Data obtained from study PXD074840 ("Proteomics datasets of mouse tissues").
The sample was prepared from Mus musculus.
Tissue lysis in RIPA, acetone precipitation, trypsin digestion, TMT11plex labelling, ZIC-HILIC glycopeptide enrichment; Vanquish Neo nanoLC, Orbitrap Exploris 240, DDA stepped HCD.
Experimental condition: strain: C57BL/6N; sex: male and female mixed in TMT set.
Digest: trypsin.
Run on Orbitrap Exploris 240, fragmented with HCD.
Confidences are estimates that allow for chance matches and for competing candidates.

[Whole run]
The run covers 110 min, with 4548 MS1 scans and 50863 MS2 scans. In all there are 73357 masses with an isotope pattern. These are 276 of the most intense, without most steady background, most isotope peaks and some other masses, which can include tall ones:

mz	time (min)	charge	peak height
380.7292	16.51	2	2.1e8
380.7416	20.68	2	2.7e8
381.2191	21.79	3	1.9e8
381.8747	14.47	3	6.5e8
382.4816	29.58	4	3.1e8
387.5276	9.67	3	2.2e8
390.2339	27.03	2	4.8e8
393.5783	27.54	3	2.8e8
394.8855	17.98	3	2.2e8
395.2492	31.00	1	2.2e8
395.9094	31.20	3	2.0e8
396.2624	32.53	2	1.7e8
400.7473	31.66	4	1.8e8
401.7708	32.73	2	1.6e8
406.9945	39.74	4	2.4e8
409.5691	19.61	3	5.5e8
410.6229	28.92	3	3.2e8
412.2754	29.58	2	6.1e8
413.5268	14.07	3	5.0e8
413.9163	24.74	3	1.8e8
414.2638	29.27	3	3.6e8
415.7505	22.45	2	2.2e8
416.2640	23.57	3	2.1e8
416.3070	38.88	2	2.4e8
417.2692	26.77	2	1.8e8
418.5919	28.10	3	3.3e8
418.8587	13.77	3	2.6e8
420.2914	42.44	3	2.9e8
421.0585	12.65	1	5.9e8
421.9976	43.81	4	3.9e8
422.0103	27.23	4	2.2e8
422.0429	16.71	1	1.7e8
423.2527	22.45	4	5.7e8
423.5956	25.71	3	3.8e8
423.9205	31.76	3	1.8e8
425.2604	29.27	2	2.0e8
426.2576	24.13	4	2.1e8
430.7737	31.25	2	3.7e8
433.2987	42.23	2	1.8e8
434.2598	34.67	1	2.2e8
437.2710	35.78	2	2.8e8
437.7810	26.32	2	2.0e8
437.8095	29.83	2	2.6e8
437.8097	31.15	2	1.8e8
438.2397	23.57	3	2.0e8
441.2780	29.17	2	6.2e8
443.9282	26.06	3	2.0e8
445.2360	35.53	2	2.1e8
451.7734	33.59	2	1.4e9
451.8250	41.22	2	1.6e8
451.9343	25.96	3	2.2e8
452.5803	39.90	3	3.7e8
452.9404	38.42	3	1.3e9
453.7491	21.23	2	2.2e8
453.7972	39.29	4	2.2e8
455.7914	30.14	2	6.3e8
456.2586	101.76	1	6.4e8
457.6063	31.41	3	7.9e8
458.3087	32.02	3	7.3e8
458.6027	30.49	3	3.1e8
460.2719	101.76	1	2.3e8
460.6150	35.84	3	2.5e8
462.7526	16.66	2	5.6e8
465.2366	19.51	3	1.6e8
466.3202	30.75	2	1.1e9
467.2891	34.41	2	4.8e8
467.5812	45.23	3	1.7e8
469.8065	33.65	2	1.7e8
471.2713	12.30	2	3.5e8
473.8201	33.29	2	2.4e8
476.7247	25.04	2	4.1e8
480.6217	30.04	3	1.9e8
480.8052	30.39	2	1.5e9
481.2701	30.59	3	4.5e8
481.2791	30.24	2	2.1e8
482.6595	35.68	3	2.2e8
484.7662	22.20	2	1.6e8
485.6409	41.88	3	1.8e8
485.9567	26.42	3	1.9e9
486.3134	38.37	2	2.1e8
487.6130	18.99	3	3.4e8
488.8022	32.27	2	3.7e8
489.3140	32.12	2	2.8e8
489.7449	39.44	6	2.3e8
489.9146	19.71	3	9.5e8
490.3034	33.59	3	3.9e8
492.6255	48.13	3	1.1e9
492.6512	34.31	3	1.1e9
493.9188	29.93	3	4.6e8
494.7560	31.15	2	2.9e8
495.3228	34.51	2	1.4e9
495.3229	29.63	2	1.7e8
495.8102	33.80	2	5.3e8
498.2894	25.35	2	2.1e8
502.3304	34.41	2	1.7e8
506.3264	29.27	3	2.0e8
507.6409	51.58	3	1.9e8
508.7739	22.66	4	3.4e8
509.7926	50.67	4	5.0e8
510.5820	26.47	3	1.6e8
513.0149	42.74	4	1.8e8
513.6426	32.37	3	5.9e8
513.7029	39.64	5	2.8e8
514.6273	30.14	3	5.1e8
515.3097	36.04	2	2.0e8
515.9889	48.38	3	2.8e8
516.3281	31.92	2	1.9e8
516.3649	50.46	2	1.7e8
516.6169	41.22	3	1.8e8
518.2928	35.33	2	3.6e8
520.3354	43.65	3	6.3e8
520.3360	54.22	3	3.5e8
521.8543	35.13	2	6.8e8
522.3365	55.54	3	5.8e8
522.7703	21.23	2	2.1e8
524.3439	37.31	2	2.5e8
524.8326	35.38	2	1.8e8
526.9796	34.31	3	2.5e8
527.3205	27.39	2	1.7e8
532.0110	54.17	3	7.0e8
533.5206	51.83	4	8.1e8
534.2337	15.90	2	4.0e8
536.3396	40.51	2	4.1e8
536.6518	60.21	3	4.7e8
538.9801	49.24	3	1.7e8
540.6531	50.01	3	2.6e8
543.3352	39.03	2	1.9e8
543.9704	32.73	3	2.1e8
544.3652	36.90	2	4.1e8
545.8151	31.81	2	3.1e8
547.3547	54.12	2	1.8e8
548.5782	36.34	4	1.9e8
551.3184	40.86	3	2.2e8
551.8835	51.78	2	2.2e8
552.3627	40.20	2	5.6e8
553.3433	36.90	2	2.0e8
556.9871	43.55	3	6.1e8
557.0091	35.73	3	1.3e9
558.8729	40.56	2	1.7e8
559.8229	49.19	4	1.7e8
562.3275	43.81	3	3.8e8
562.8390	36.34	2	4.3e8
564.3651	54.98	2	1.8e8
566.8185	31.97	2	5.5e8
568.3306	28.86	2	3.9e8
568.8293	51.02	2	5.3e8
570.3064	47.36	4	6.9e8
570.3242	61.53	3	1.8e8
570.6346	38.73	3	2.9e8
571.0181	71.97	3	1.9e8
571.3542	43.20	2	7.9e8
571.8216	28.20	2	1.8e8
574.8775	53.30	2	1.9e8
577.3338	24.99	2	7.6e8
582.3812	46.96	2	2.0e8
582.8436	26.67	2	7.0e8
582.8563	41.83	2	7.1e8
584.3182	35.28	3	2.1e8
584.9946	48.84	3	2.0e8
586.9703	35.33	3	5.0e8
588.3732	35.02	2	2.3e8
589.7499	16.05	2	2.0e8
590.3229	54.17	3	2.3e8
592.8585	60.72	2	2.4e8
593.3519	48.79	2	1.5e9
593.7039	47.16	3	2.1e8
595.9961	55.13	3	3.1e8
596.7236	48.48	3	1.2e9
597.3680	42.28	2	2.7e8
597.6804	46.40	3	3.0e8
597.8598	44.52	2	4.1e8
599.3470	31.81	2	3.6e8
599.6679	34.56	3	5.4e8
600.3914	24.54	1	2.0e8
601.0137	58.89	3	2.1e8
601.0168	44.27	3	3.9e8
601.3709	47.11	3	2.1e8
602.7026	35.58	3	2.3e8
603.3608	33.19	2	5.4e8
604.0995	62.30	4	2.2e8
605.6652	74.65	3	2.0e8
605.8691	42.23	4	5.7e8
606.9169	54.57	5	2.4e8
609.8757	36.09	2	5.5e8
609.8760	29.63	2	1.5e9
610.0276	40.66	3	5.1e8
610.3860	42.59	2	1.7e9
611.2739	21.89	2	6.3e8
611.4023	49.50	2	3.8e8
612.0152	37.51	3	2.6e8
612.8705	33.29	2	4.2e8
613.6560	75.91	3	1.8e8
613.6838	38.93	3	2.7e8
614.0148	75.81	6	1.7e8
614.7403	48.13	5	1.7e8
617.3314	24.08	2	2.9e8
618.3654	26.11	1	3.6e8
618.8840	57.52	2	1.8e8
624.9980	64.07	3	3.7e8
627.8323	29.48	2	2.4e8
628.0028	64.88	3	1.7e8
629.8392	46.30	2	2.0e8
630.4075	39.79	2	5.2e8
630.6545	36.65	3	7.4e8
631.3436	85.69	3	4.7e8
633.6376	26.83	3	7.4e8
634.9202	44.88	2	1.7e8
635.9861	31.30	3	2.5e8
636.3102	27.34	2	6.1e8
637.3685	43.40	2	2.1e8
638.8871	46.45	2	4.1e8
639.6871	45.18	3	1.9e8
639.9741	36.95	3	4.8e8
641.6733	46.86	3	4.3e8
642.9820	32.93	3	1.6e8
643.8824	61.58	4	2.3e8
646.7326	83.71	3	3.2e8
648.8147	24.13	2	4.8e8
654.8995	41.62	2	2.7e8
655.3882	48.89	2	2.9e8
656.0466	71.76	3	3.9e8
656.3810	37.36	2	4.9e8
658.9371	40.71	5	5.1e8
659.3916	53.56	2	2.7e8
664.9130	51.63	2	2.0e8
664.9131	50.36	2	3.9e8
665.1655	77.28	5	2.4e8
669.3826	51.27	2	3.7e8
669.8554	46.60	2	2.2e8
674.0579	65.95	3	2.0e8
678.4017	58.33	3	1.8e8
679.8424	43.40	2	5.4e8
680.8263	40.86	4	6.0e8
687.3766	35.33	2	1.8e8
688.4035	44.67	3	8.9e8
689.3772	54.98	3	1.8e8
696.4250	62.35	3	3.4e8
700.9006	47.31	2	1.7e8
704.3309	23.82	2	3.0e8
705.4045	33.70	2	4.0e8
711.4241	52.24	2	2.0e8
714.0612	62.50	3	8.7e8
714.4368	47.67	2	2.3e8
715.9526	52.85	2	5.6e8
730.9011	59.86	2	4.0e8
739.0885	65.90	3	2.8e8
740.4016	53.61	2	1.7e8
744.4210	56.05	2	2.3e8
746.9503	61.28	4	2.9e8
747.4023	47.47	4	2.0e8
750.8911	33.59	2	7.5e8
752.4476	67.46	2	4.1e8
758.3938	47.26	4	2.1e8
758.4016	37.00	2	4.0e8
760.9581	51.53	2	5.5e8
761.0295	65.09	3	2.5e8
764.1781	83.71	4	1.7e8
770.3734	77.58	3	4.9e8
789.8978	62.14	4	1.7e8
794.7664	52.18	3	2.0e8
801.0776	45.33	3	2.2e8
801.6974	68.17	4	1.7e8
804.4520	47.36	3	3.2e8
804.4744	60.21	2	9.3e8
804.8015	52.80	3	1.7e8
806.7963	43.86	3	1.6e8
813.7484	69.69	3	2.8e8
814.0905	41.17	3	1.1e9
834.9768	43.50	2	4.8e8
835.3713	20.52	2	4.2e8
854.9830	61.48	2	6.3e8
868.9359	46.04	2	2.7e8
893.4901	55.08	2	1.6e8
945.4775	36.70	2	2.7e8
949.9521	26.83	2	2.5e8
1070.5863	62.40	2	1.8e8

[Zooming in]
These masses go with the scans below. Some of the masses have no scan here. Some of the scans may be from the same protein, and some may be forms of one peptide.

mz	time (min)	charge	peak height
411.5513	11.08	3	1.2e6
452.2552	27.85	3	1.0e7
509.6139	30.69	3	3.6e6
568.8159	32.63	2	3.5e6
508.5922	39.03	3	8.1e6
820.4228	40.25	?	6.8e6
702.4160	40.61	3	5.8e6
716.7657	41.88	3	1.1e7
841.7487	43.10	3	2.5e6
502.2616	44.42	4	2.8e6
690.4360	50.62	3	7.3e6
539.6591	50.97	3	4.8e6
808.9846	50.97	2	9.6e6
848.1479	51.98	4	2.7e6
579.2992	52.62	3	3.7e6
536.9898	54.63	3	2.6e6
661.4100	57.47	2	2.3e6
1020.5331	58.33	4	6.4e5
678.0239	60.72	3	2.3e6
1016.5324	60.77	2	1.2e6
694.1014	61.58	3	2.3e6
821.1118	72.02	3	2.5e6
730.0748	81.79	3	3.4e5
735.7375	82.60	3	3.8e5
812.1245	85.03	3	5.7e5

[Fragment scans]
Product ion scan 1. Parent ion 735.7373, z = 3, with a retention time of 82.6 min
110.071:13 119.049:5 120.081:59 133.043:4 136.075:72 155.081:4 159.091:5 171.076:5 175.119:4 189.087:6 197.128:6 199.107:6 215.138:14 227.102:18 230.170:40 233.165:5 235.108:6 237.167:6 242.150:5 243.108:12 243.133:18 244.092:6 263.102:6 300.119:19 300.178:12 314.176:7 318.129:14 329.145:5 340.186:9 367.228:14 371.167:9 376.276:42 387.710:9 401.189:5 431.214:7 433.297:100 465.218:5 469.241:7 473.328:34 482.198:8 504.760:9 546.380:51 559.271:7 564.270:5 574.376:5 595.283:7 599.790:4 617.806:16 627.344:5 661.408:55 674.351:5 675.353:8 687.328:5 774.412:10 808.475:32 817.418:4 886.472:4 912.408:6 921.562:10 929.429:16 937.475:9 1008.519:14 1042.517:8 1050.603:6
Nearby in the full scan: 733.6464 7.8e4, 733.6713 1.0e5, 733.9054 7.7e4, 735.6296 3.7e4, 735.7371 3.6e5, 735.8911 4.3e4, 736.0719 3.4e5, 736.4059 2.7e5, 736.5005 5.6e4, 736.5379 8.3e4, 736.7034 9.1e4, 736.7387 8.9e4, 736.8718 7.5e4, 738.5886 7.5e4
Proposed sequence: TSEIQGANQLLELFDLGK[+229.1629]
Match probability: 99%
Protein: Magnesium-dependent phosphatase 1 (Mdp1, Q9D967)
Fragment matches:
120.081,immonium F
171.076,b2-H2O
189.087,b2
215.138,internal-EI-CO
230.170,whole tag
235.108,internal-FD-CO
242.150,internal-IQ
243.108,internal-NQ
243.133,internal-EI
263.102,internal-FD
300.119,b3-H2O
318.129,b3
371.167,internal-QGAN
376.276,y1
431.214,b4
433.297,y2
546.380,y3
559.271,b5
661.408,y4
687.328,b7
808.475,y5
912.408,b9-NH3
921.562,y6
929.429,b9
1042.517,b10
1050.603,y7

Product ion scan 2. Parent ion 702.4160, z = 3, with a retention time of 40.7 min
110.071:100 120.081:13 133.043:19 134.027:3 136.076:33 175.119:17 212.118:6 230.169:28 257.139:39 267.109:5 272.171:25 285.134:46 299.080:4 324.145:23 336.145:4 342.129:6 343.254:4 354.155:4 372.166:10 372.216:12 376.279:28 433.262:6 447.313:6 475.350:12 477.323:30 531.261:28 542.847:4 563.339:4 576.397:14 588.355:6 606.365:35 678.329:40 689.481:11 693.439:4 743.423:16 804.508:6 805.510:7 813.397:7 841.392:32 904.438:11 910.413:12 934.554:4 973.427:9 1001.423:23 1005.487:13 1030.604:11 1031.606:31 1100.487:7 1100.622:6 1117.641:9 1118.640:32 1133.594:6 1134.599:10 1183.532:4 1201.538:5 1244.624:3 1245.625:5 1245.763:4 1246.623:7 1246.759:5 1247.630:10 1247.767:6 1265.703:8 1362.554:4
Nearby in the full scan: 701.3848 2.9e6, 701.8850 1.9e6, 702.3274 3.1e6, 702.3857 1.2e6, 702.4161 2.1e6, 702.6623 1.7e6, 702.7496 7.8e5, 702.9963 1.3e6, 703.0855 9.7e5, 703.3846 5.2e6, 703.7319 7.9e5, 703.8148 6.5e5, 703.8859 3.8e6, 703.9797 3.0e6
Proposed sequence: [+229.1629]-K[+229.1629]QLAAGGVSDC[+57.0215]LAK[+229.1629]
Match probability: 60%
Protein: Plasminogen (Plg, P20918), if the peptide is right
Fragment matches:
133.043,immonium C(cam)
230.169,whole tag
376.279,y1
447.313,y2
542.847,b7²⁺

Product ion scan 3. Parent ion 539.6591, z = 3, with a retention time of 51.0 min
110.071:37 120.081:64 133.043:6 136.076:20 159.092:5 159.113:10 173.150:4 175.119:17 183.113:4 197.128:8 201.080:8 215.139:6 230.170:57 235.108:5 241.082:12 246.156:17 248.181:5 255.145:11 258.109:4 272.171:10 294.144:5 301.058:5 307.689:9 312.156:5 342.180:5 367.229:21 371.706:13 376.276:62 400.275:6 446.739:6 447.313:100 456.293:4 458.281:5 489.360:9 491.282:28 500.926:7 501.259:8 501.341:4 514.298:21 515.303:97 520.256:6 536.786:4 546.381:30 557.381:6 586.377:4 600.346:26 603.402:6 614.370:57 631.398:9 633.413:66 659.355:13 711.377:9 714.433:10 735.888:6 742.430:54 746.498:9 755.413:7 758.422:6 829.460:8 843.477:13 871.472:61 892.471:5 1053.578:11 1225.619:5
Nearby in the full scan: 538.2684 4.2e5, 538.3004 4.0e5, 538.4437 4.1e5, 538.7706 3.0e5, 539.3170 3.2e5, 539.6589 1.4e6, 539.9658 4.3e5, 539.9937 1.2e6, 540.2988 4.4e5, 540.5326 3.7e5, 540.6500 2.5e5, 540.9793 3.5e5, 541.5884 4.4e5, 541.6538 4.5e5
Proposed sequence: [+229.1629]-GLDVQEISVAK[+229.1629]
Match probability: 99%
Protein: Plasminogen (Plg, P20918)
Fragment matches:
230.170,whole tag
258.109,internal-QE
376.276,y1
400.275,b2
447.313,y2
515.303,b3
546.381,y3
586.377,a4
600.346,y9-H2O²⁺
614.370,b4
633.413,y4
714.433,a5
742.430,b5
746.498,y5
843.477,a6
871.472,b6
1053.578,b8-H2O

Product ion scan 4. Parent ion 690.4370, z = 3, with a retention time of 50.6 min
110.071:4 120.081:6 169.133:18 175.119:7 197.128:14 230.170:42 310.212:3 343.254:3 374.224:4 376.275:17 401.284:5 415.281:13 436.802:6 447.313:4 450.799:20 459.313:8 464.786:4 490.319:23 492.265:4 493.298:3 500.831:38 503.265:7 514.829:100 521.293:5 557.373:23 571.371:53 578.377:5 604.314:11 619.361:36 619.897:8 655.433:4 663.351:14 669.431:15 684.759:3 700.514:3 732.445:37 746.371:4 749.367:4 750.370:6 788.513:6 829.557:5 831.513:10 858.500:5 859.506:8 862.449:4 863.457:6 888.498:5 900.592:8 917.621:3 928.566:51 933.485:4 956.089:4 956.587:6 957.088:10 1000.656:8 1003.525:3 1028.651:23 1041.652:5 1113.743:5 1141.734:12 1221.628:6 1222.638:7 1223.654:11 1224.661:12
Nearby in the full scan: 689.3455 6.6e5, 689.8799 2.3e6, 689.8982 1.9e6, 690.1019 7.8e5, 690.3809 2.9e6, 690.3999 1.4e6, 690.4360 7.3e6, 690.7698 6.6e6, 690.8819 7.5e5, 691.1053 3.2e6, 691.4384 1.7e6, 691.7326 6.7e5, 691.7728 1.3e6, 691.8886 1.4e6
Proposed sequence: [+229.1629]-LK[+229.1629]EAQLPVIENK[+229.1629]
Match probability: 99%
Protein: Plasminogen (Plg, P20918)
Fragment matches:
169.133,internal-PV-CO
197.128,internal-PV
230.170,whole tag
310.212,internal-LPV
343.254,b1
376.275,y1
415.281,b3²⁺
450.799,b4²⁺
464.786,y6²⁺
490.319,y2
514.829,b5²⁺
571.371,b6²⁺
619.361,y3
619.897,b7²⁺
669.431,b8²⁺
684.759,precursor-NH3³⁺
700.514,b2
732.445,y4
829.557,b3
831.513,y5
900.592,b4
928.566,y6
1000.656,a5
1028.651,b5
1041.652,y7
1113.743,a6
1141.734,b6

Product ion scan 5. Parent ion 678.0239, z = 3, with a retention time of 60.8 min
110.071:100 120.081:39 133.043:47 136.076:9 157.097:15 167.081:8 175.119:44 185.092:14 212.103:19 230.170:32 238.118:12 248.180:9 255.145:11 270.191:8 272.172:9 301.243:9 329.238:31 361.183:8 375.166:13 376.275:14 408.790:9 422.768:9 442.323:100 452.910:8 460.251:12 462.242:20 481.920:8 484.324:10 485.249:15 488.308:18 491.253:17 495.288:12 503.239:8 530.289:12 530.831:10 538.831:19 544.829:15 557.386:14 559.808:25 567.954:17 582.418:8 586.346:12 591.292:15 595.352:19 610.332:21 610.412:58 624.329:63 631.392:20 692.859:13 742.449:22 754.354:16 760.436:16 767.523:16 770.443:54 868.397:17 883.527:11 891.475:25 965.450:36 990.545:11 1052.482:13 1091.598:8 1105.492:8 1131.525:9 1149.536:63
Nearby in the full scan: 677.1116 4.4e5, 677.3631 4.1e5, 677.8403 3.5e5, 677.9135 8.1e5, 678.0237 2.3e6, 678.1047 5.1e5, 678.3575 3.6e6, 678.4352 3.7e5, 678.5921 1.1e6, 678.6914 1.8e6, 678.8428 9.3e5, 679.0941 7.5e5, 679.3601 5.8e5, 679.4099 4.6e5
Proposed sequence: [+229.1629]-VIPAC[+57.0215]LPSPNYMVADR
Match probability: 99%
Protein: Plasminogen (Plg, P20918)
Fragment matches:
133.043,immonium C(cam)
136.076,immonium Y
175.119,y1
230.170,whole tag
301.243,a1
329.238,b1
361.183,y3
375.166,internal-PNY
442.323,b2
460.251,y4
582.418,a4
591.292,y5
610.412,b4
742.449,a5
754.354,y6
770.443,b5
868.397,y7
883.527,b6
965.450,y8
1052.482,y9
1131.525,y10-H2O
1149.536,y10

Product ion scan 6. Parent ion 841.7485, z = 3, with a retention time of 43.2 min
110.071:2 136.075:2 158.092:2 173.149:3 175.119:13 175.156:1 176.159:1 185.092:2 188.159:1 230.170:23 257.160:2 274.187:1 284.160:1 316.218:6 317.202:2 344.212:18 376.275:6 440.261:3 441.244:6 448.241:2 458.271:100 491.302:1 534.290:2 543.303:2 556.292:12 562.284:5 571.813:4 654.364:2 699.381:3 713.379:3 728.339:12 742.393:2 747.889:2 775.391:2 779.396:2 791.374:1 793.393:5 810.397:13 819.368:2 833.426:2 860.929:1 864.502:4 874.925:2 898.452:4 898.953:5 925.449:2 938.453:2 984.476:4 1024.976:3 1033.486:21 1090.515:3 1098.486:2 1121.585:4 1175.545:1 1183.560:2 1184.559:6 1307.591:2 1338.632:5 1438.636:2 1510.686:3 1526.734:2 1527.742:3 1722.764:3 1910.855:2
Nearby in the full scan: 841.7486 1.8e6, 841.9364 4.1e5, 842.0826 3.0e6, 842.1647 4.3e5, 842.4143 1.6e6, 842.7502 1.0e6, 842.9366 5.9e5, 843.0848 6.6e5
Proposed sequence: [+229.1629]-NPDGDK[+229.1629]GPWC[+57.0215]YTTDPSVR
Match probability: 99%
Protein: Plasminogen (Plg, P20918)
Fragment matches:
136.075,immonium Y
158.092,y1-NH3
175.119,y1
185.092,internal-PS
230.170,whole tag
257.160,y2-NH3
274.187,y2
284.160,internal-PSV
316.218,a1
344.212,b1
440.261,y4-H2O
441.244,y4-NH3
458.271,y4
543.303,b6²⁺
556.292,b3
571.813,b7²⁺
713.379,b9²⁺
728.339,b5
742.393,internal-PDGDK[+229.1629]
775.391,y7
793.393,b10²⁺
874.925,b11²⁺
898.452,y13²⁺
898.953,y13²⁺ iso1
925.449,b12²⁺
938.453,y8
984.476,y15²⁺
1024.976,b14-NH3²⁺
1033.486,b14²⁺
1090.515,y17²⁺
1098.486,y9
1438.636,y12

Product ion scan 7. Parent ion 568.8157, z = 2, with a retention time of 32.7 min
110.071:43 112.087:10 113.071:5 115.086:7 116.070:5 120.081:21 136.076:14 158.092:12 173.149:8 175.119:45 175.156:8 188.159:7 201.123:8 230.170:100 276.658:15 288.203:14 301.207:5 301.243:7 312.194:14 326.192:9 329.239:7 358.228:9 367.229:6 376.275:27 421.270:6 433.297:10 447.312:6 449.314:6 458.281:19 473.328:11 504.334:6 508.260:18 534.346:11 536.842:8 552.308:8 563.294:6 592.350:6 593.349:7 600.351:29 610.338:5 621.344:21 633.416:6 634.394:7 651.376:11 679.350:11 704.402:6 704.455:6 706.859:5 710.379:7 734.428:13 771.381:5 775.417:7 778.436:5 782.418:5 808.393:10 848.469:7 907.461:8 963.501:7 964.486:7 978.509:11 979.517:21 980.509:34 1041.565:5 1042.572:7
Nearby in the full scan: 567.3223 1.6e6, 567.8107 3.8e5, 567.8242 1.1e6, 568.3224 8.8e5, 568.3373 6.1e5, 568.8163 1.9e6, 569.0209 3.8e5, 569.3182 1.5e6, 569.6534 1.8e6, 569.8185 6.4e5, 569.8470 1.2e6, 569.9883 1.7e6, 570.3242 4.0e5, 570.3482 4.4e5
Proposed sequence: [+229.1629]-VEYLNNR
Match probability: 99%
Protein: Plasminogen (Plg, P20918)
Fragment matches:
112.087,immonium R-NH3
136.076,immonium Y
158.092,y1-NH3
175.119,y1
230.170,whole tag
301.243,a1
329.239,b1
458.281,b2
593.349,a3
621.344,b3
679.350,y5
734.428,b4
808.393,y6
848.469,b5

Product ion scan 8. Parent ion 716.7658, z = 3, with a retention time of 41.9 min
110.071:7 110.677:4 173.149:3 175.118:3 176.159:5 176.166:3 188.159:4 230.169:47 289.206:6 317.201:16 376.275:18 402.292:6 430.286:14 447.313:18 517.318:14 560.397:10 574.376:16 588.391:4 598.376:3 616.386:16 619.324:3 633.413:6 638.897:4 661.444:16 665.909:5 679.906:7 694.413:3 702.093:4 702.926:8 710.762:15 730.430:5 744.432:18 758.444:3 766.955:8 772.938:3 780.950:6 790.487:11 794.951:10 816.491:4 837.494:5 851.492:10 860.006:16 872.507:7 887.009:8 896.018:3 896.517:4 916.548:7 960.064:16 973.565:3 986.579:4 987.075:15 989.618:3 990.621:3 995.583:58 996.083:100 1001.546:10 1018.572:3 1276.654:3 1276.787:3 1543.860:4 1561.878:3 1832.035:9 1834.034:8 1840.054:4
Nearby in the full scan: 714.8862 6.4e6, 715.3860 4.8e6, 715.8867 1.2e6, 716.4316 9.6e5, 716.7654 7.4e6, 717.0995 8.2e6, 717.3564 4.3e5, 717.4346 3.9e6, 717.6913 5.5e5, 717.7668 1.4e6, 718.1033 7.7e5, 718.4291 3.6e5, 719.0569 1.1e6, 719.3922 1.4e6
Proposed sequence: [+229.1629]-SISVQQEK[+229.1629]ETIAK[+229.1629]
Match probability: 99%
Protein: ATP synthase peripheral stalk subunit b, mitochondrial (Atp5pb, Q9CQQ7)
Fragment matches:
230.169,whole tag
289.206,a1
317.201,b1
376.275,y1
402.292,a2
430.286,b2
447.313,y2
517.318,b3
560.397,y3
574.376,y6²⁺
588.391,a4
598.376,b4-H2O
616.386,b4
638.897,y7²⁺
661.444,y4
679.906,b8²⁺
694.413,y8-NH3²⁺
702.926,y8²⁺
710.762,precursor-H2O³⁺
758.444,y9-NH3²⁺
766.955,y9²⁺
790.487,y5
794.951,b10²⁺
816.491,y10²⁺
851.492,b11²⁺
860.006,y11²⁺
872.507,b6
887.009,b12²⁺
916.548,y12²⁺
1001.546,b7
1276.787,y7

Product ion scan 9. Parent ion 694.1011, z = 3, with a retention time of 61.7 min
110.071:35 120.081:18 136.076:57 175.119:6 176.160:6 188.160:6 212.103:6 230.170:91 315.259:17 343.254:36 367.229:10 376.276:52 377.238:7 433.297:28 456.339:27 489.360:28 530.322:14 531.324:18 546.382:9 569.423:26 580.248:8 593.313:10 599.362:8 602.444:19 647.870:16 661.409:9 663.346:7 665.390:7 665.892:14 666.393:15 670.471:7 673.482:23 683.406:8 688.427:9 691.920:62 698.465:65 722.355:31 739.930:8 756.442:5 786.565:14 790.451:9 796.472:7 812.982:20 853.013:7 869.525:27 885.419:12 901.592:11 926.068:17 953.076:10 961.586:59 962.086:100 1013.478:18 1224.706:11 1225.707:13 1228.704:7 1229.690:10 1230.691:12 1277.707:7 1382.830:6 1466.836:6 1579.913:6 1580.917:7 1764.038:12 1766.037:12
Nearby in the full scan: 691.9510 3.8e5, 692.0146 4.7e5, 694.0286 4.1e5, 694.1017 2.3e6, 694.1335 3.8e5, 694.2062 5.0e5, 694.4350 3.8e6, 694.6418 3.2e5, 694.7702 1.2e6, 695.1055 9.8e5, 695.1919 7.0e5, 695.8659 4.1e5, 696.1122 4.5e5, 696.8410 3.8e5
Proposed sequence: [+229.1629]-LILEPNNRDIALLK[+229.1629]
Match probability: 99%
Protein: Plasminogen (Plg, P20918)
Fragment matches:
212.103,internal-PN
230.170,whole tag
315.259,a1
343.254,b1
376.276,y1
456.339,b2
489.360,y2
569.423,b3
602.444,y3
647.870,b9²⁺
670.471,a4
673.482,y4
683.406,y10-NH3²⁺
688.427,precursor-NH3³⁺
691.920,y10²⁺
698.465,b4
739.930,b11²⁺
756.442,y11²⁺
786.565,y5
796.472,b12²⁺
812.982,y12²⁺
853.013,b13²⁺
869.525,y13²⁺
901.592,y6
1277.707,b9-NH3
1382.830,y10

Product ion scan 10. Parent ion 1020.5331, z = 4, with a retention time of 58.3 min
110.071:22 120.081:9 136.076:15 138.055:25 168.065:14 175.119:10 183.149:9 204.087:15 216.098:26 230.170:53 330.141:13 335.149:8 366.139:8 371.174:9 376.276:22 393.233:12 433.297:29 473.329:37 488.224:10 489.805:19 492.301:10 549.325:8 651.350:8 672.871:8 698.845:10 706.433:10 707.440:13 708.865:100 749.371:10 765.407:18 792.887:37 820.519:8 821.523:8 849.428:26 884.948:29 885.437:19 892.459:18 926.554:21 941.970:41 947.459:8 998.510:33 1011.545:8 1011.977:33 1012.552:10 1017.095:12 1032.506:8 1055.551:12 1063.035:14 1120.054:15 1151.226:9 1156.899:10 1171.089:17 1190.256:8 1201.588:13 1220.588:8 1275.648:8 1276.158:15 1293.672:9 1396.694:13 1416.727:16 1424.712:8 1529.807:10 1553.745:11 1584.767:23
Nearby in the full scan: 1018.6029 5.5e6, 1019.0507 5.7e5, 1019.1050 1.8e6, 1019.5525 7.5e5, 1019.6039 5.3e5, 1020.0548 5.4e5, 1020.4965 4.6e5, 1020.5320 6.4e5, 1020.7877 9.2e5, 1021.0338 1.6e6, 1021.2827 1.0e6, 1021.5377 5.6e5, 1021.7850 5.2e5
Proposed sequence: [+229.1629]-K[+229.1629]LYDYC[+57.0215]DIPLC[+57.0215]ASASSFEC[+57.0215]GK[+229.1629]PQVEPK[+229.1629]
Match probability: 90%
Protein: Plasminogen (Plg, P20918)
Fragment matches:
120.081,immonium F
136.076,immonium Y
230.170,whole tag
371.174,internal-PLC[+57.0215]
376.276,y1
473.329,y2
489.805,b4²⁺
651.350,b6²⁺
708.865,b7²⁺
765.407,b8²⁺
926.554,y6
941.970,b11-NH3²⁺
1011.545,y14²⁺
1275.648,y19²⁺
1276.158,y19²⁺ iso1
1416.727,b7
1529.807,b8

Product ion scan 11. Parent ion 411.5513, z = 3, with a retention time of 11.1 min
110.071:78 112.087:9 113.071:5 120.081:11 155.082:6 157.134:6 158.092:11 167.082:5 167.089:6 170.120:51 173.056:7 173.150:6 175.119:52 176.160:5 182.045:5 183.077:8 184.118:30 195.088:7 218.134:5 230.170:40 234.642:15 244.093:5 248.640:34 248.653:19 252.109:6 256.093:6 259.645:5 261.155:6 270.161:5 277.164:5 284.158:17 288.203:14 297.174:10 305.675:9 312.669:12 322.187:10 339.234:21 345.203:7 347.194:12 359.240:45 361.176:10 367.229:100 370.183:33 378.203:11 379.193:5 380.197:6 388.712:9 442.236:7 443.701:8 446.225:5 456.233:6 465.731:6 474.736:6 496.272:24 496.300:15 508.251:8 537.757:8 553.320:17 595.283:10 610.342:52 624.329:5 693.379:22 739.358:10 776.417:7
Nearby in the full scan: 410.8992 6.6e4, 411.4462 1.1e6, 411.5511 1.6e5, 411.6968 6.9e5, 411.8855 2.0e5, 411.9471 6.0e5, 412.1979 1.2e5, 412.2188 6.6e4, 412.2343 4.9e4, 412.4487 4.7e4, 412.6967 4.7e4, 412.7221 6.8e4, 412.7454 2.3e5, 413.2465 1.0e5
Proposed sequence: [+229.1629]-DRHSGEFR
Match probability: 90%
Protein: Beta-crystallin A2 (Cryba2, Q9JJV1)
Fragment matches:
110.071,immonium H
112.087,immonium R-NH3
120.081,immonium F
158.092,y1-NH3
175.119,y1
230.170,whole tag
322.187,y2
456.233,b6²⁺
508.251,y4
595.283,y5
Another precursor seems to contribute: [+229.1629]-HEAGDM[+15.9949]M[+15.9949]GGHAIR (4+), giving y2 288.203, y3 359.240, b2 496.272, y4 496.300, y5 553.320, y6 610.342, b4 624.329, b5 739.358

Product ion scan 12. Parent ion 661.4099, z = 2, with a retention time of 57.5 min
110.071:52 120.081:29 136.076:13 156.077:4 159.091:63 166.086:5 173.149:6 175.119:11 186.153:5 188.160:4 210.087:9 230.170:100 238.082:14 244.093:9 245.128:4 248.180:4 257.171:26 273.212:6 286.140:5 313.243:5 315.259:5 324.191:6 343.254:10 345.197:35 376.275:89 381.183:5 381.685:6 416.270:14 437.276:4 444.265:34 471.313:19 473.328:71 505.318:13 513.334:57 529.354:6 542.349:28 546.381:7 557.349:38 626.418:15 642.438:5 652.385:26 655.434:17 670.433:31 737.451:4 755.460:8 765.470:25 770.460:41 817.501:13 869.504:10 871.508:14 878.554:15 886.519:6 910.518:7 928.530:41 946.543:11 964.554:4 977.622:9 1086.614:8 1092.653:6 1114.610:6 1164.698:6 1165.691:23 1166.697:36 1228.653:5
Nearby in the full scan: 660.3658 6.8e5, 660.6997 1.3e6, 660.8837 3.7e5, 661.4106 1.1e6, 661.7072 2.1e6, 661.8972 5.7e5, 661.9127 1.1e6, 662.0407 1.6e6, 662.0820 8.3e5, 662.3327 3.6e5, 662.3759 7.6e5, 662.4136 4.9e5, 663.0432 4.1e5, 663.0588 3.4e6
Proposed sequence: [+229.1629]-DVILFEK[+229.1629]
Match probability: 99%
Protein: Plasminogen (Plg, P20918)
Fragment matches:
120.081,immonium F
230.170,whole tag
345.197,b1
376.275,y1
416.270,a2
444.265,b2
505.318,y2
529.354,a3
557.349,b3
642.438,a4
652.385,y3
670.433,b4
765.470,y4
817.501,b5
878.554,y5
928.530,b6-H2O
946.543,b6
977.622,y6

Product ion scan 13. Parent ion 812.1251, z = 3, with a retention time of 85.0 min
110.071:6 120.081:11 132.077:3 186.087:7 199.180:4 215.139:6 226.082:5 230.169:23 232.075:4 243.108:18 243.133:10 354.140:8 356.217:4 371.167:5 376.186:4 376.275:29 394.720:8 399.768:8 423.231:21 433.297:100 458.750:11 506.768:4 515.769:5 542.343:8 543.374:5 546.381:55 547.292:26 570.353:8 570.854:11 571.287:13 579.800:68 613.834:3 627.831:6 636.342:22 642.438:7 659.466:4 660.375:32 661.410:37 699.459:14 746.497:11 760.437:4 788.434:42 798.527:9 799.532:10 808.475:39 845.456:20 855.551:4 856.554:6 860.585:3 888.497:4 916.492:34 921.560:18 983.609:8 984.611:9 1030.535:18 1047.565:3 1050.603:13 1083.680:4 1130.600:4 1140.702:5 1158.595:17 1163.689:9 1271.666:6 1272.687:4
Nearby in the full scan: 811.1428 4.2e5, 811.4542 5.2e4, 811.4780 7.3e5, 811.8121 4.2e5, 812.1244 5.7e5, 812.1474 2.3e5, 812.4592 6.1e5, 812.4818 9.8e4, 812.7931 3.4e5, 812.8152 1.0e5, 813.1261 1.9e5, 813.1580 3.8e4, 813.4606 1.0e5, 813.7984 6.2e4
Against scan 1, the neutral mass is about 229.16 Da heavier. The peaks in common include scan 1's y1, y2, y3, y4, y5, y6 and y7. Shifted by that mass: scan 1's b3 to 547.292, b4 to 660.375, b5 to 788.434, b7 to 916.492, b9 to 1158.595.
Proposed sequence: [+229.1629]-TSEIQGANQLLELFDLGK[+229.1629]
Match probability: 99%
Protein: Magnesium-dependent phosphatase 1 (Mdp1, Q9D967)
Fragment matches:
120.081,immonium F
186.087,internal-QG
215.139,internal-EI-CO
230.169,whole tag
243.108,internal-NQ
243.133,internal-EI
356.217,internal-LLE
371.167,internal-QGAN
376.186,internal-LFD
376.275,y1
433.297,y2
546.381,y3
547.292,b3
660.375,b4
661.410,y4
760.437,a5
788.434,b5
808.475,y5
845.456,b6
888.497,a7
916.492,b7
921.560,y6
1030.535,b8
1050.603,y7
1130.600,a9
1158.595,b9
1163.689,y8
1271.666,b10
Another precursor seems to contribute: [+229.1629]-ITVVGVGQVGMAC[+57.0215]AISILGK[+229.1629] (3+), giving b3 543.374, b4 642.438, y4 659.466, b5 699.459, y5 746.497, b6 798.527, b7 855.551, b8 983.609

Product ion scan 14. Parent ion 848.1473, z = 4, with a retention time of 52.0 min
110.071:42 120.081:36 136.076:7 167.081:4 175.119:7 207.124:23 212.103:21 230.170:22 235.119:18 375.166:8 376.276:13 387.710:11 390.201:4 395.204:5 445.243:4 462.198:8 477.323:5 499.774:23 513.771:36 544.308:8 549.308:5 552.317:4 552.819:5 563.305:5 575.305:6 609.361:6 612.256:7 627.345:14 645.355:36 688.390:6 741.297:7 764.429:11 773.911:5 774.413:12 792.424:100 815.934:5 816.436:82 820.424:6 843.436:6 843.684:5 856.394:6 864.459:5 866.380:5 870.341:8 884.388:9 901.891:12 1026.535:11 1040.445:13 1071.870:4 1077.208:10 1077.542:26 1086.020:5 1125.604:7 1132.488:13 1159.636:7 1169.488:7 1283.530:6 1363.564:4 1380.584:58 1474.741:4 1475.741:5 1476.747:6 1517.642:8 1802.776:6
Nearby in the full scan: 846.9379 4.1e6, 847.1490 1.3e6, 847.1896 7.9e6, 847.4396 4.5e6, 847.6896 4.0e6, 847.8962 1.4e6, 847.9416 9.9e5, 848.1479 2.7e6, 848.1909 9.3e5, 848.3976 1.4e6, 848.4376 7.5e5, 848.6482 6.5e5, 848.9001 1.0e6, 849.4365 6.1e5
Proposed sequence: [+229.1629]-WGATFPHVPNYSPSTHPNEGLEENYC[+57.0215]R isolated at M+1
Match probability: 99%
Protein: Plasminogen (Plg, P20918)
Fragment matches:
110.071,immonium H
120.081,immonium F
136.076,immonium Y
175.119,y1
207.124,internal-PH-CO
212.103,internal-PN
230.170,whole tag
235.119,internal-PH
375.166,internal-PNY
462.198,internal-PNYS
513.771,b7²⁺
544.308,b3
563.305,b8²⁺
612.256,y4
627.345,b4-H2O
645.355,b4
741.297,y5
764.429,a5
774.413,b5-H2O
792.424,b5
866.380,y22³⁺
870.341,y6
901.891,y15²⁺
1026.535,b7
1040.445,y8
1125.604,b8
1132.488,y19²⁺
1169.488,y9
1283.530,y10
1363.564,y11-NH3
1380.584,y11
1517.642,y12
1802.776,y15

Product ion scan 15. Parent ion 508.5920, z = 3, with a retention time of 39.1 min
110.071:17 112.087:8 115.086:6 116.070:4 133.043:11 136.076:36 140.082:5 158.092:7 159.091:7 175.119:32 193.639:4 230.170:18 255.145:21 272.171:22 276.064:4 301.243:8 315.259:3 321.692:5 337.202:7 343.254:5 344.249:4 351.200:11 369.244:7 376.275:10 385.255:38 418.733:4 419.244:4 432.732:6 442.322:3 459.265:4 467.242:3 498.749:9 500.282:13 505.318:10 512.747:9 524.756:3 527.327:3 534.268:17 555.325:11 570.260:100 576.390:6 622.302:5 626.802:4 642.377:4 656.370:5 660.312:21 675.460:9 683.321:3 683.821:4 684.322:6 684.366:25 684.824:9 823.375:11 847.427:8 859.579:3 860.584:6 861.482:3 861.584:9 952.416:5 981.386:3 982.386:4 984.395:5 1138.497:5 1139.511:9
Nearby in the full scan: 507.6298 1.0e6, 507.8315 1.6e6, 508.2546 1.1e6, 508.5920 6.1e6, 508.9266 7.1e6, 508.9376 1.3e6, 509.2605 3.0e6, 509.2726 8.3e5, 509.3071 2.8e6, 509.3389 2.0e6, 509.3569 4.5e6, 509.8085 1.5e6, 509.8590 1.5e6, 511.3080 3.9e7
Proposed sequence: [+229.1629]-RWEYC[+57.0215]DIPR
Match probability: 99%
Protein: Plasminogen (Plg, P20918)
Fragment matches:
112.087,immonium R-NH3
133.043,immonium C(cam)
136.076,immonium Y
158.092,y1-NH3
159.091,immonium W
175.119,y1
193.639,b1²⁺
230.170,whole tag
255.145,y2-NH3
272.171,y2
276.064,internal-C[+57.0215]D
351.200,b3²⁺
385.255,y3
432.732,b4²⁺
500.282,y4
512.747,b5²⁺
555.325,b2-NH3
570.260,b6²⁺
626.802,b7²⁺
660.312,y5
684.366,b3-NH3
823.375,y6
847.427,b4-NH3
952.416,y7
1138.497,y8
1139.511,b6

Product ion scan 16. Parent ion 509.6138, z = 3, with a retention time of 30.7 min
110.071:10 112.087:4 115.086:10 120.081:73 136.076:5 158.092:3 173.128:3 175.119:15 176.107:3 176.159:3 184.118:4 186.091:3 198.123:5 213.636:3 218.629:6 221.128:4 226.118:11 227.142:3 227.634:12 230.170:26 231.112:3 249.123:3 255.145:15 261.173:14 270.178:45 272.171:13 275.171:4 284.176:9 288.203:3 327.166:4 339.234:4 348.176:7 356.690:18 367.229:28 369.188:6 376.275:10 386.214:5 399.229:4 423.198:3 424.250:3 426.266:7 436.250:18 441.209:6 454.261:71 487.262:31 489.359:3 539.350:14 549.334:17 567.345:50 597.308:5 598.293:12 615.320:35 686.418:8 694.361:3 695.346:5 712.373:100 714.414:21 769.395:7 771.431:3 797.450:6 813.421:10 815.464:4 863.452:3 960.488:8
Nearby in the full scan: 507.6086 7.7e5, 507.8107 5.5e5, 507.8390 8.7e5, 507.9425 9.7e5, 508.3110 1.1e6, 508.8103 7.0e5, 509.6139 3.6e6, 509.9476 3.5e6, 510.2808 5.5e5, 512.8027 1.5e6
Proposed sequence: [+229.1629]-HSIFTPQTNPR
Match probability: 99%
Protein: Plasminogen (Plg, P20918)
Fragment matches:
110.071,immonium H
112.087,immonium R-NH3
120.081,immonium F
158.092,y1-NH3
175.119,y1
184.118,b1²⁺
198.123,internal-PQ-CO
218.629,b2-H2O²⁺
221.128,internal-FT-CO
226.118,internal-PQ
227.634,b2²⁺
230.170,whole tag
231.112,internal-FT-H2O
249.123,internal-FT
255.145,y2-NH3
272.171,y2
275.171,b3-H2O²⁺
284.176,b3²⁺
327.166,internal-TPQ
339.234,a1
348.176,y6-NH3²⁺
356.690,y6²⁺
367.229,b1
369.188,y3-NH3
386.214,y3
399.229,b5-H2O²⁺
426.266,a2
436.250,b2-H2O
441.209,internal-PQTN
454.261,b2
487.262,y4
539.350,a3
549.334,b3-H2O
567.345,b3
597.308,y5-H2O
598.293,y5-NH3
615.320,y5
686.418,a4
694.361,y6-H2O
695.346,y6-NH3
712.373,y6
714.414,b4
797.450,b5-H2O
813.421,y7
815.464,b5
960.488,y8

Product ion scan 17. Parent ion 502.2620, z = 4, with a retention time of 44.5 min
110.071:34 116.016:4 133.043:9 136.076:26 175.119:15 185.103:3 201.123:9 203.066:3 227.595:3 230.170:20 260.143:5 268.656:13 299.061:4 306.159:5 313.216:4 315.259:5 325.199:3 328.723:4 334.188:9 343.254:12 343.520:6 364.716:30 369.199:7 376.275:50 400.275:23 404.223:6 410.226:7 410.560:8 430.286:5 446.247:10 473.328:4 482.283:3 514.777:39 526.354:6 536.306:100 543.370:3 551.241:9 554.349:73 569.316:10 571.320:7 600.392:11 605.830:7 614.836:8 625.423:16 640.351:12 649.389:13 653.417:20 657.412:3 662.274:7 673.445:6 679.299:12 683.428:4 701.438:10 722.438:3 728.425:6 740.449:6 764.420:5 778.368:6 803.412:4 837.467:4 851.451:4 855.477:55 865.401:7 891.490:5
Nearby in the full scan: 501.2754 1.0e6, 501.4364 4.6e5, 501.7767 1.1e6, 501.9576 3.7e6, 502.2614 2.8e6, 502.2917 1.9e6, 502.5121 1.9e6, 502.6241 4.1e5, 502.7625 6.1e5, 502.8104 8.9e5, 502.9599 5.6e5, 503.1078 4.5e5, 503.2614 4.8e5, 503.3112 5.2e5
Proposed sequence: [+229.1629]-NRLDYHISVQNMMR
Match probability: 99%
Protein: ATP synthase peripheral stalk subunit b, mitochondrial (Atp5pb, Q9CQQ7)
Fragment matches:
110.071,immonium H
136.076,immonium Y
175.119,y1
230.170,whole tag
306.159,y2
343.520,b6³⁺
364.716,b4²⁺
410.226,b8³⁺
410.560,b8³⁺ iso1
446.247,b5²⁺
514.777,b6²⁺
551.241,y4
571.320,b7²⁺
605.830,b8-H2O²⁺
614.836,b8²⁺
662.274,y5-NH3
679.299,y5
728.425,b4
778.368,y6
865.401,y7
891.490,b5
Another precursor seems to contribute: [+229.1629]-LGPGVSDIC[+57.0215]K[+229.1629] (3+), giving y1 376.275, b2 400.275, y2 536.306, b4 554.349, y3 649.389, b5 653.417, b6 740.449, y4 764.420, y5 851.451, b7 855.477

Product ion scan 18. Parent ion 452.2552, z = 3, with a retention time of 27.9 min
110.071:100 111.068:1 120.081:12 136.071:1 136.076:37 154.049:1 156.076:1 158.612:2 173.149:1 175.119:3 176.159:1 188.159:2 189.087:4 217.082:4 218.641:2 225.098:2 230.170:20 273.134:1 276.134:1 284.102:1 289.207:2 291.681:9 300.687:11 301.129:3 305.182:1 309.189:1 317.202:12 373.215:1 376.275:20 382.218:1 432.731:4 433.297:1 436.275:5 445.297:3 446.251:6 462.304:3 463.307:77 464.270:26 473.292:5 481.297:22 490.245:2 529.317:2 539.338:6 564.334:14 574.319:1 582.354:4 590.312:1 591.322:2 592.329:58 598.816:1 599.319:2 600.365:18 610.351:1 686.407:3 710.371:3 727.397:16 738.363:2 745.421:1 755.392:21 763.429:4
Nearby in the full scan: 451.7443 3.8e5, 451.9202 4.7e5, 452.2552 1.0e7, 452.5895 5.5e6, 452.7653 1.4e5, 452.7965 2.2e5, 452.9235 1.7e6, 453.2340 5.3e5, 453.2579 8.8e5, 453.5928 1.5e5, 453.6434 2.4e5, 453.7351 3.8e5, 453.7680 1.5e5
Proposed sequence: [+229.1629]-SFQYHSK[+229.1629]
Match probability: 99%
Protein: Plasminogen (Plg, P20918)
Fragment matches:
110.071,immonium H
120.081,immonium F
136.076,immonium Y
225.098,internal-HS
230.170,whole tag
273.134,internal-YH-CO
276.134,internal-FQ
289.207,a1
291.681,y3-H2O²⁺
300.687,y3²⁺
301.129,internal-YH
317.202,b1
373.215,y4-H2O²⁺
376.275,y1
382.218,y4²⁺
436.275,a2
445.297,y2-H2O
446.251,y5²⁺
463.307,y2
464.270,b2
490.245,b6²⁺
564.334,a3
574.319,b3-H2O
582.354,y3-H2O
592.329,b3
600.365,y3
727.397,a4
738.363,b4-NH3
745.421,y4-H2O
755.392,b4
763.429,y4

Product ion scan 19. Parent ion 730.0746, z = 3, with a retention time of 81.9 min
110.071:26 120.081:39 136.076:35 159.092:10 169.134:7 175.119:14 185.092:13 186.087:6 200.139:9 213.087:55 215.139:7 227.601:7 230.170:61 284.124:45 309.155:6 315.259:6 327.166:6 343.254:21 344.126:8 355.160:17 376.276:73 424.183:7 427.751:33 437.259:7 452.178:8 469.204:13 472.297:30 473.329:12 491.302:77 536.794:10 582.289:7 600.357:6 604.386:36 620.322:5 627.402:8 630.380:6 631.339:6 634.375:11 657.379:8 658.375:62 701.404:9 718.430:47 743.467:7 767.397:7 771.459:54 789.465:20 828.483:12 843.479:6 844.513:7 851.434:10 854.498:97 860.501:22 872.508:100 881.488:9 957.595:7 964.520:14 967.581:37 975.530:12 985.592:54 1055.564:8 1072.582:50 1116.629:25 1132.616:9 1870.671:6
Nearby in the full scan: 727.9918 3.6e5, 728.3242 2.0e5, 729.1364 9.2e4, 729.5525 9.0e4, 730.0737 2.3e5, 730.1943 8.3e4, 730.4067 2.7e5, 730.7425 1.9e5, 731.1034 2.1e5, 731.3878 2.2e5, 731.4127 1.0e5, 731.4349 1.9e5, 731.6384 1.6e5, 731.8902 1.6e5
Proposed sequence: [+229.1629]-LEWLTLMPDAANLDK[+229.1629]
Match probability: 99%
Protein: Extended synaptotagmin-2 (Esyt2, Q3TZZ7)
Fragment matches:
159.092,immonium W
185.092,internal-PD-CO
186.087,internal-AN
213.087,internal-PD
215.139,internal-LT
230.170,whole tag
284.124,internal-PDA
315.259,a1
343.254,b1
344.126,internal-MPD
355.160,internal-PDAA
376.276,y1
469.204,internal-PDAAN
472.297,b2
491.302,y2
536.794,y8²⁺
582.289,internal-PDAANL
604.386,y3
630.380,a3
658.375,b3
701.404,y4-NH3
718.430,y4
743.467,a4
771.459,b4
789.465,y5
843.479,y6-NH3
844.513,a5
854.498,b5-H2O
860.501,y6
872.508,b5
957.595,a6
967.581,b6-H2O
975.530,y7
985.592,b6
1055.564,y8-NH3
1072.582,y8
1116.629,b7

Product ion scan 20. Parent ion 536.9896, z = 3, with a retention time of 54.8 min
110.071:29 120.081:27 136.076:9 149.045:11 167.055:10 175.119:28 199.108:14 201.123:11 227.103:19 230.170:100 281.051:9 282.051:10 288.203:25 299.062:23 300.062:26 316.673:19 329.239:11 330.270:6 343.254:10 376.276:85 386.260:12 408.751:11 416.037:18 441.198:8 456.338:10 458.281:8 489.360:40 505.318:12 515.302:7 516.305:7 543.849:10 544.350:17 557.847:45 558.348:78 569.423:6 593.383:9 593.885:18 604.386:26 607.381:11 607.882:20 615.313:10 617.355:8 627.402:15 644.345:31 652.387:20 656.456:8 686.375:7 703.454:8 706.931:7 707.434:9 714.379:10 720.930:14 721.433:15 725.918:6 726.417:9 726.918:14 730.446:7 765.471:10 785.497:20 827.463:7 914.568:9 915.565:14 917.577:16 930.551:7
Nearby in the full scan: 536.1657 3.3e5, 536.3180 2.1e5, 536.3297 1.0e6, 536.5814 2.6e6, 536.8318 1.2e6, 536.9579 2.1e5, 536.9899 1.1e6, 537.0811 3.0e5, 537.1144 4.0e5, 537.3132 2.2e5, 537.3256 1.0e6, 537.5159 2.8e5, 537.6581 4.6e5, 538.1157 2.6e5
Relative to scan 12, this peptide measures about 287.14 Da heavier. The peaks in common include scan 12's y1, y2, y3 and y4.
Proposed sequence: [+229.1629]-MRDVILFEK[+229.1629]
Match probability: 99%
Protein: Plasminogen (Plg, P20918)
Fragment matches:
120.081,immonium F
230.170,whole tag
316.673,b3²⁺
376.276,y1
505.318,y2
615.313,b3-NH3
652.387,y3
714.379,b4-NH3
765.471,y4
827.463,b5-NH3
Another precursor seems to contribute: [+229.1629]-VEGEIK[+229.1629]VPEVDIK[+229.1629] (4+), giving b2 458.281, y2 489.360, b3 515.302, y3 604.386, b4 644.345, y4 703.454

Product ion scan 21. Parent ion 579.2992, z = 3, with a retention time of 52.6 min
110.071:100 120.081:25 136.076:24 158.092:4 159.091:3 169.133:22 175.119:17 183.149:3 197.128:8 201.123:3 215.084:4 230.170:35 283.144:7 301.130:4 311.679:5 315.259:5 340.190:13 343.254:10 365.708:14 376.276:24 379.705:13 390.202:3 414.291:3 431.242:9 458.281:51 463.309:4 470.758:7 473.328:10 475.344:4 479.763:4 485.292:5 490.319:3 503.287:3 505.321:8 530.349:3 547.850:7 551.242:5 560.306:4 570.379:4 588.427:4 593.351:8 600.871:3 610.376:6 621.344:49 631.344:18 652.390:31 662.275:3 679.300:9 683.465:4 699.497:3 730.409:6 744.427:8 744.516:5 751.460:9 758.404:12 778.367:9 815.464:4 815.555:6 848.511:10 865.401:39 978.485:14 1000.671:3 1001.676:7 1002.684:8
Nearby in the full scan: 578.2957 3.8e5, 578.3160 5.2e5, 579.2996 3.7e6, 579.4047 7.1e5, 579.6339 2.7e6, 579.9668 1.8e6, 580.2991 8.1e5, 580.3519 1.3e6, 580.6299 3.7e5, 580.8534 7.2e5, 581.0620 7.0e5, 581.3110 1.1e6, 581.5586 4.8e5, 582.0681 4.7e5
Compared with scan 17, the neutral mass is about 270.14 Da lighter. Shared peaks include scan 17's y1, y4, y5, y6 and y7. Shifted by that mass, divided by the ion's charge: that scan's b4 to 458.281 (b2 here), b5 to 621.344 (b3 here), b6²⁺ to 379.705 (b4²⁺ here), b8²⁺ to 479.763 (b6²⁺ here).
Proposed sequence: [+229.1629]-LDYHISVQNMMR
Match probability: 99%
Protein: ATP synthase peripheral stalk subunit b, mitochondrial (Atp5pb, Q9CQQ7)
Fragment matches:
110.071,immonium H
136.076,immonium Y
158.092,y1-NH3
175.119,y1
201.123,internal-IS
230.170,whole tag
301.130,internal-YH
315.259,a1
343.254,b1
379.705,b4²⁺
458.281,b2
470.758,b6-H2O²⁺
479.763,b6²⁺
551.242,y4
593.351,a3
621.344,b3
662.275,y5-NH3
679.300,y5
730.409,a4
758.404,b4
778.367,y6
865.401,y7
978.485,y8

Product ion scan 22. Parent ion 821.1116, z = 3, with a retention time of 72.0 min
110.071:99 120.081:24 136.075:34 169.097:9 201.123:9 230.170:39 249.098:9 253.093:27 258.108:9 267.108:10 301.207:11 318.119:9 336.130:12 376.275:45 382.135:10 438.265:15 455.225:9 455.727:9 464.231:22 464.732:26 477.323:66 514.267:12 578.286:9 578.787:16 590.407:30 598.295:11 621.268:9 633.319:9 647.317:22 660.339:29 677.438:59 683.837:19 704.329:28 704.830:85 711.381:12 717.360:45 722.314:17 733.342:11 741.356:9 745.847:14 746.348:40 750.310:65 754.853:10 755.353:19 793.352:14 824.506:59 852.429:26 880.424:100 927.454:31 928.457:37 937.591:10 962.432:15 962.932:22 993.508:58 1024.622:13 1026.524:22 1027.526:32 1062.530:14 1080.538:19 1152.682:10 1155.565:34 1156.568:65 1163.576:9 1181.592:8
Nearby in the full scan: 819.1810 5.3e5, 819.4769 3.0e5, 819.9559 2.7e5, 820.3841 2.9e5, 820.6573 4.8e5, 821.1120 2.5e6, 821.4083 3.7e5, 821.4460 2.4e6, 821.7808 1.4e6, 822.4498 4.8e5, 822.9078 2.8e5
Proposed sequence: [+229.1629]-DSLDGYISTQGASLFSLTK[+229.1629]
Match probability: 99%
Protein: Plasminogen (Plg, P20918)
Fragment matches:
120.081,immonium F
136.075,immonium Y
230.170,whole tag
376.275,y1
477.323,y2
590.407,y3
660.339,b4
677.438,y4
717.360,b5
824.506,y5
852.429,a6
880.424,b6
937.591,y6
993.508,b7
1024.622,y7
1062.530,b8-H2O
1080.538,b8
1152.682,y9
1163.576,b9-H2O
1181.592,b9

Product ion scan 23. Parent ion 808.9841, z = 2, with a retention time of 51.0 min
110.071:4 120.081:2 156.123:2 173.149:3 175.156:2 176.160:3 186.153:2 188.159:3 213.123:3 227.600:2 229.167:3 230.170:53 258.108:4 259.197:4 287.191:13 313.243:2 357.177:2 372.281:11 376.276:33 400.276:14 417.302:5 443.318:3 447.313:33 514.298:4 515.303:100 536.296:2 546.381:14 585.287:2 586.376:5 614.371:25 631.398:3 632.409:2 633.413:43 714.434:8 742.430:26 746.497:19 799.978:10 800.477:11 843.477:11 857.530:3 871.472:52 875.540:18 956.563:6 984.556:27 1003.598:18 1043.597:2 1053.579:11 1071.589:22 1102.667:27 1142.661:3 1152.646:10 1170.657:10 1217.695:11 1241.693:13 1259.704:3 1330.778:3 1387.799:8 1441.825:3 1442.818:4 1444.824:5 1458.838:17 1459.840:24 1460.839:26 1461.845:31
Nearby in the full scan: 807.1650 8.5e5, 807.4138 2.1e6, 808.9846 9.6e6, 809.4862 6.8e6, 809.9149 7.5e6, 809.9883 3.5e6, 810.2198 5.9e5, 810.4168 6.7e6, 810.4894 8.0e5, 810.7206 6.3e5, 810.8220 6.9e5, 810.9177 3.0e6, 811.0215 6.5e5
Same neutral mass as scan 3, in a different charge state and at about the same time. Recurring here: scan 3's b4, b5, b6, y1, y2, y3, y4 and y5.
Proposed sequence: [+229.1629]-GLDVQEISVAK[+229.1629]
Match probability: 99%
Protein: Plasminogen (Plg, P20918)
Fragment matches:
230.170,whole tag
258.108,internal-QE
259.197,a1
287.191,b1
357.177,internal-VQE
372.281,a2
376.276,y1
400.276,b2
447.313,y2
515.303,b3
546.381,y3
586.376,a4
614.371,b4
633.413,y4
714.434,a5
742.430,b5
746.497,y5
799.978,precursor-H2O²⁺
800.477,precursor-NH3²⁺
843.477,a6
857.530,y6-H2O
871.472,b6
875.540,y6
956.563,a7
984.556,b7
1003.598,y7
1043.597,a8
1053.579,b8-H2O
1071.589,b8
1102.667,y8
1142.661,a9
1152.646,b9-H2O
1170.657,b9
1217.695,y9
1241.693,b10
1330.778,y10

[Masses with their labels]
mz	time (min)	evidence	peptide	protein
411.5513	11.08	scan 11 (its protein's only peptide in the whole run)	[+229.1629]-DRHSGEFR	Cryba2 (rests on one peptide)
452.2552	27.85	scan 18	[+229.1629]-SFQYHSK[+229.1629]	Plg
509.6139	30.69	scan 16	[+229.1629]-HSIFTPQTNPR	Plg
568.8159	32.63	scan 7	[+229.1629]-VEYLNNR	Plg
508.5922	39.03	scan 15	[+229.1629]-RWEYC[+57.0215]DIPR	Plg
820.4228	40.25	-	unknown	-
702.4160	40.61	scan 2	[+229.1629]-K[+229.1629]QLAAGGVSDC[+57.0215]LAK[+229.1629] (uncertain)	Plg, if the peptide is right
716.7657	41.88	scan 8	[+229.1629]-SISVQQEK[+229.1629]ETIAK[+229.1629]	Atp5pb
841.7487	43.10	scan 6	[+229.1629]-NPDGDK[+229.1629]GPWC[+57.0215]YTTDPSVR	Plg
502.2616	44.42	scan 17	[+229.1629]-NRLDYHISVQNMMR	Atp5pb
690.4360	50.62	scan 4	[+229.1629]-LK[+229.1629]EAQLPVIENK[+229.1629]	Plg
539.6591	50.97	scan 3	[+229.1629]-GLDVQEISVAK[+229.1629]	Plg
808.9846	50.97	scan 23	[+229.1629]-GLDVQEISVAK[+229.1629]	Plg
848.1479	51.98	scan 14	[+229.1629]-WGATFPHVPNYSPSTHPNEGLEENYC[+57.0215]R isolated at M+1	Plg
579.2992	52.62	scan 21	[+229.1629]-LDYHISVQNMMR	Atp5pb
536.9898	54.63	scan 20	[+229.1629]-MRDVILFEK[+229.1629]	Plg
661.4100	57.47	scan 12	[+229.1629]-DVILFEK[+229.1629]	Plg
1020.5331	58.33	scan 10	[+229.1629]-K[+229.1629]LYDYC[+57.0215]DIPLC[+57.0215]ASASSFEC[+57.0215]GK[+229.1629]PQVEPK[+229.1629]	Plg
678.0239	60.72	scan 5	[+229.1629]-VIPAC[+57.0215]LPSPNYMVADR	Plg
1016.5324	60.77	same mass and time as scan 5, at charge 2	[+229.1629]-VIPAC[+57.0215]LPSPNYMVADR	Plg
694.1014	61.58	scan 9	[+229.1629]-LILEPNNRDIALLK[+229.1629]	Plg
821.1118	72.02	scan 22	[+229.1629]-DSLDGYISTQGASLFSLTK[+229.1629]	Plg
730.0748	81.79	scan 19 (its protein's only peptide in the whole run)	[+229.1629]-LEWLTLMPDAANLDK[+229.1629]	Esyt2 (rests on one peptide)
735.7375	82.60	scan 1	TSEIQGANQLLELFDLGK[+229.1629]	Mdp1
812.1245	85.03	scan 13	[+229.1629]-TSEIQGANQLLELFDLGK[+229.1629]	Mdp1

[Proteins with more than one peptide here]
- Scans 3, 4, 5, 6, 7, 9, 10, 12, 14, 15, 16, 18, 20, 22 and 23: 14 peptides of Plasminogen (Plg, P20918). These scans cover residues 20-38, 63-69, 88-96, 127-153, 253-261, 428-445, 513-523, 550-576, 648-672, 683-698, 718-729 and 734-740 of its 812 residues. Scan 2 may belong here too.
- Scans 8, 17 and 21: 3 peptides of ATP synthase peripheral stalk subunit b, mitochondrial (Atp5pb, Q9CQQ7). These scans cover residues 195-208 and 226-238 of its 256 residues.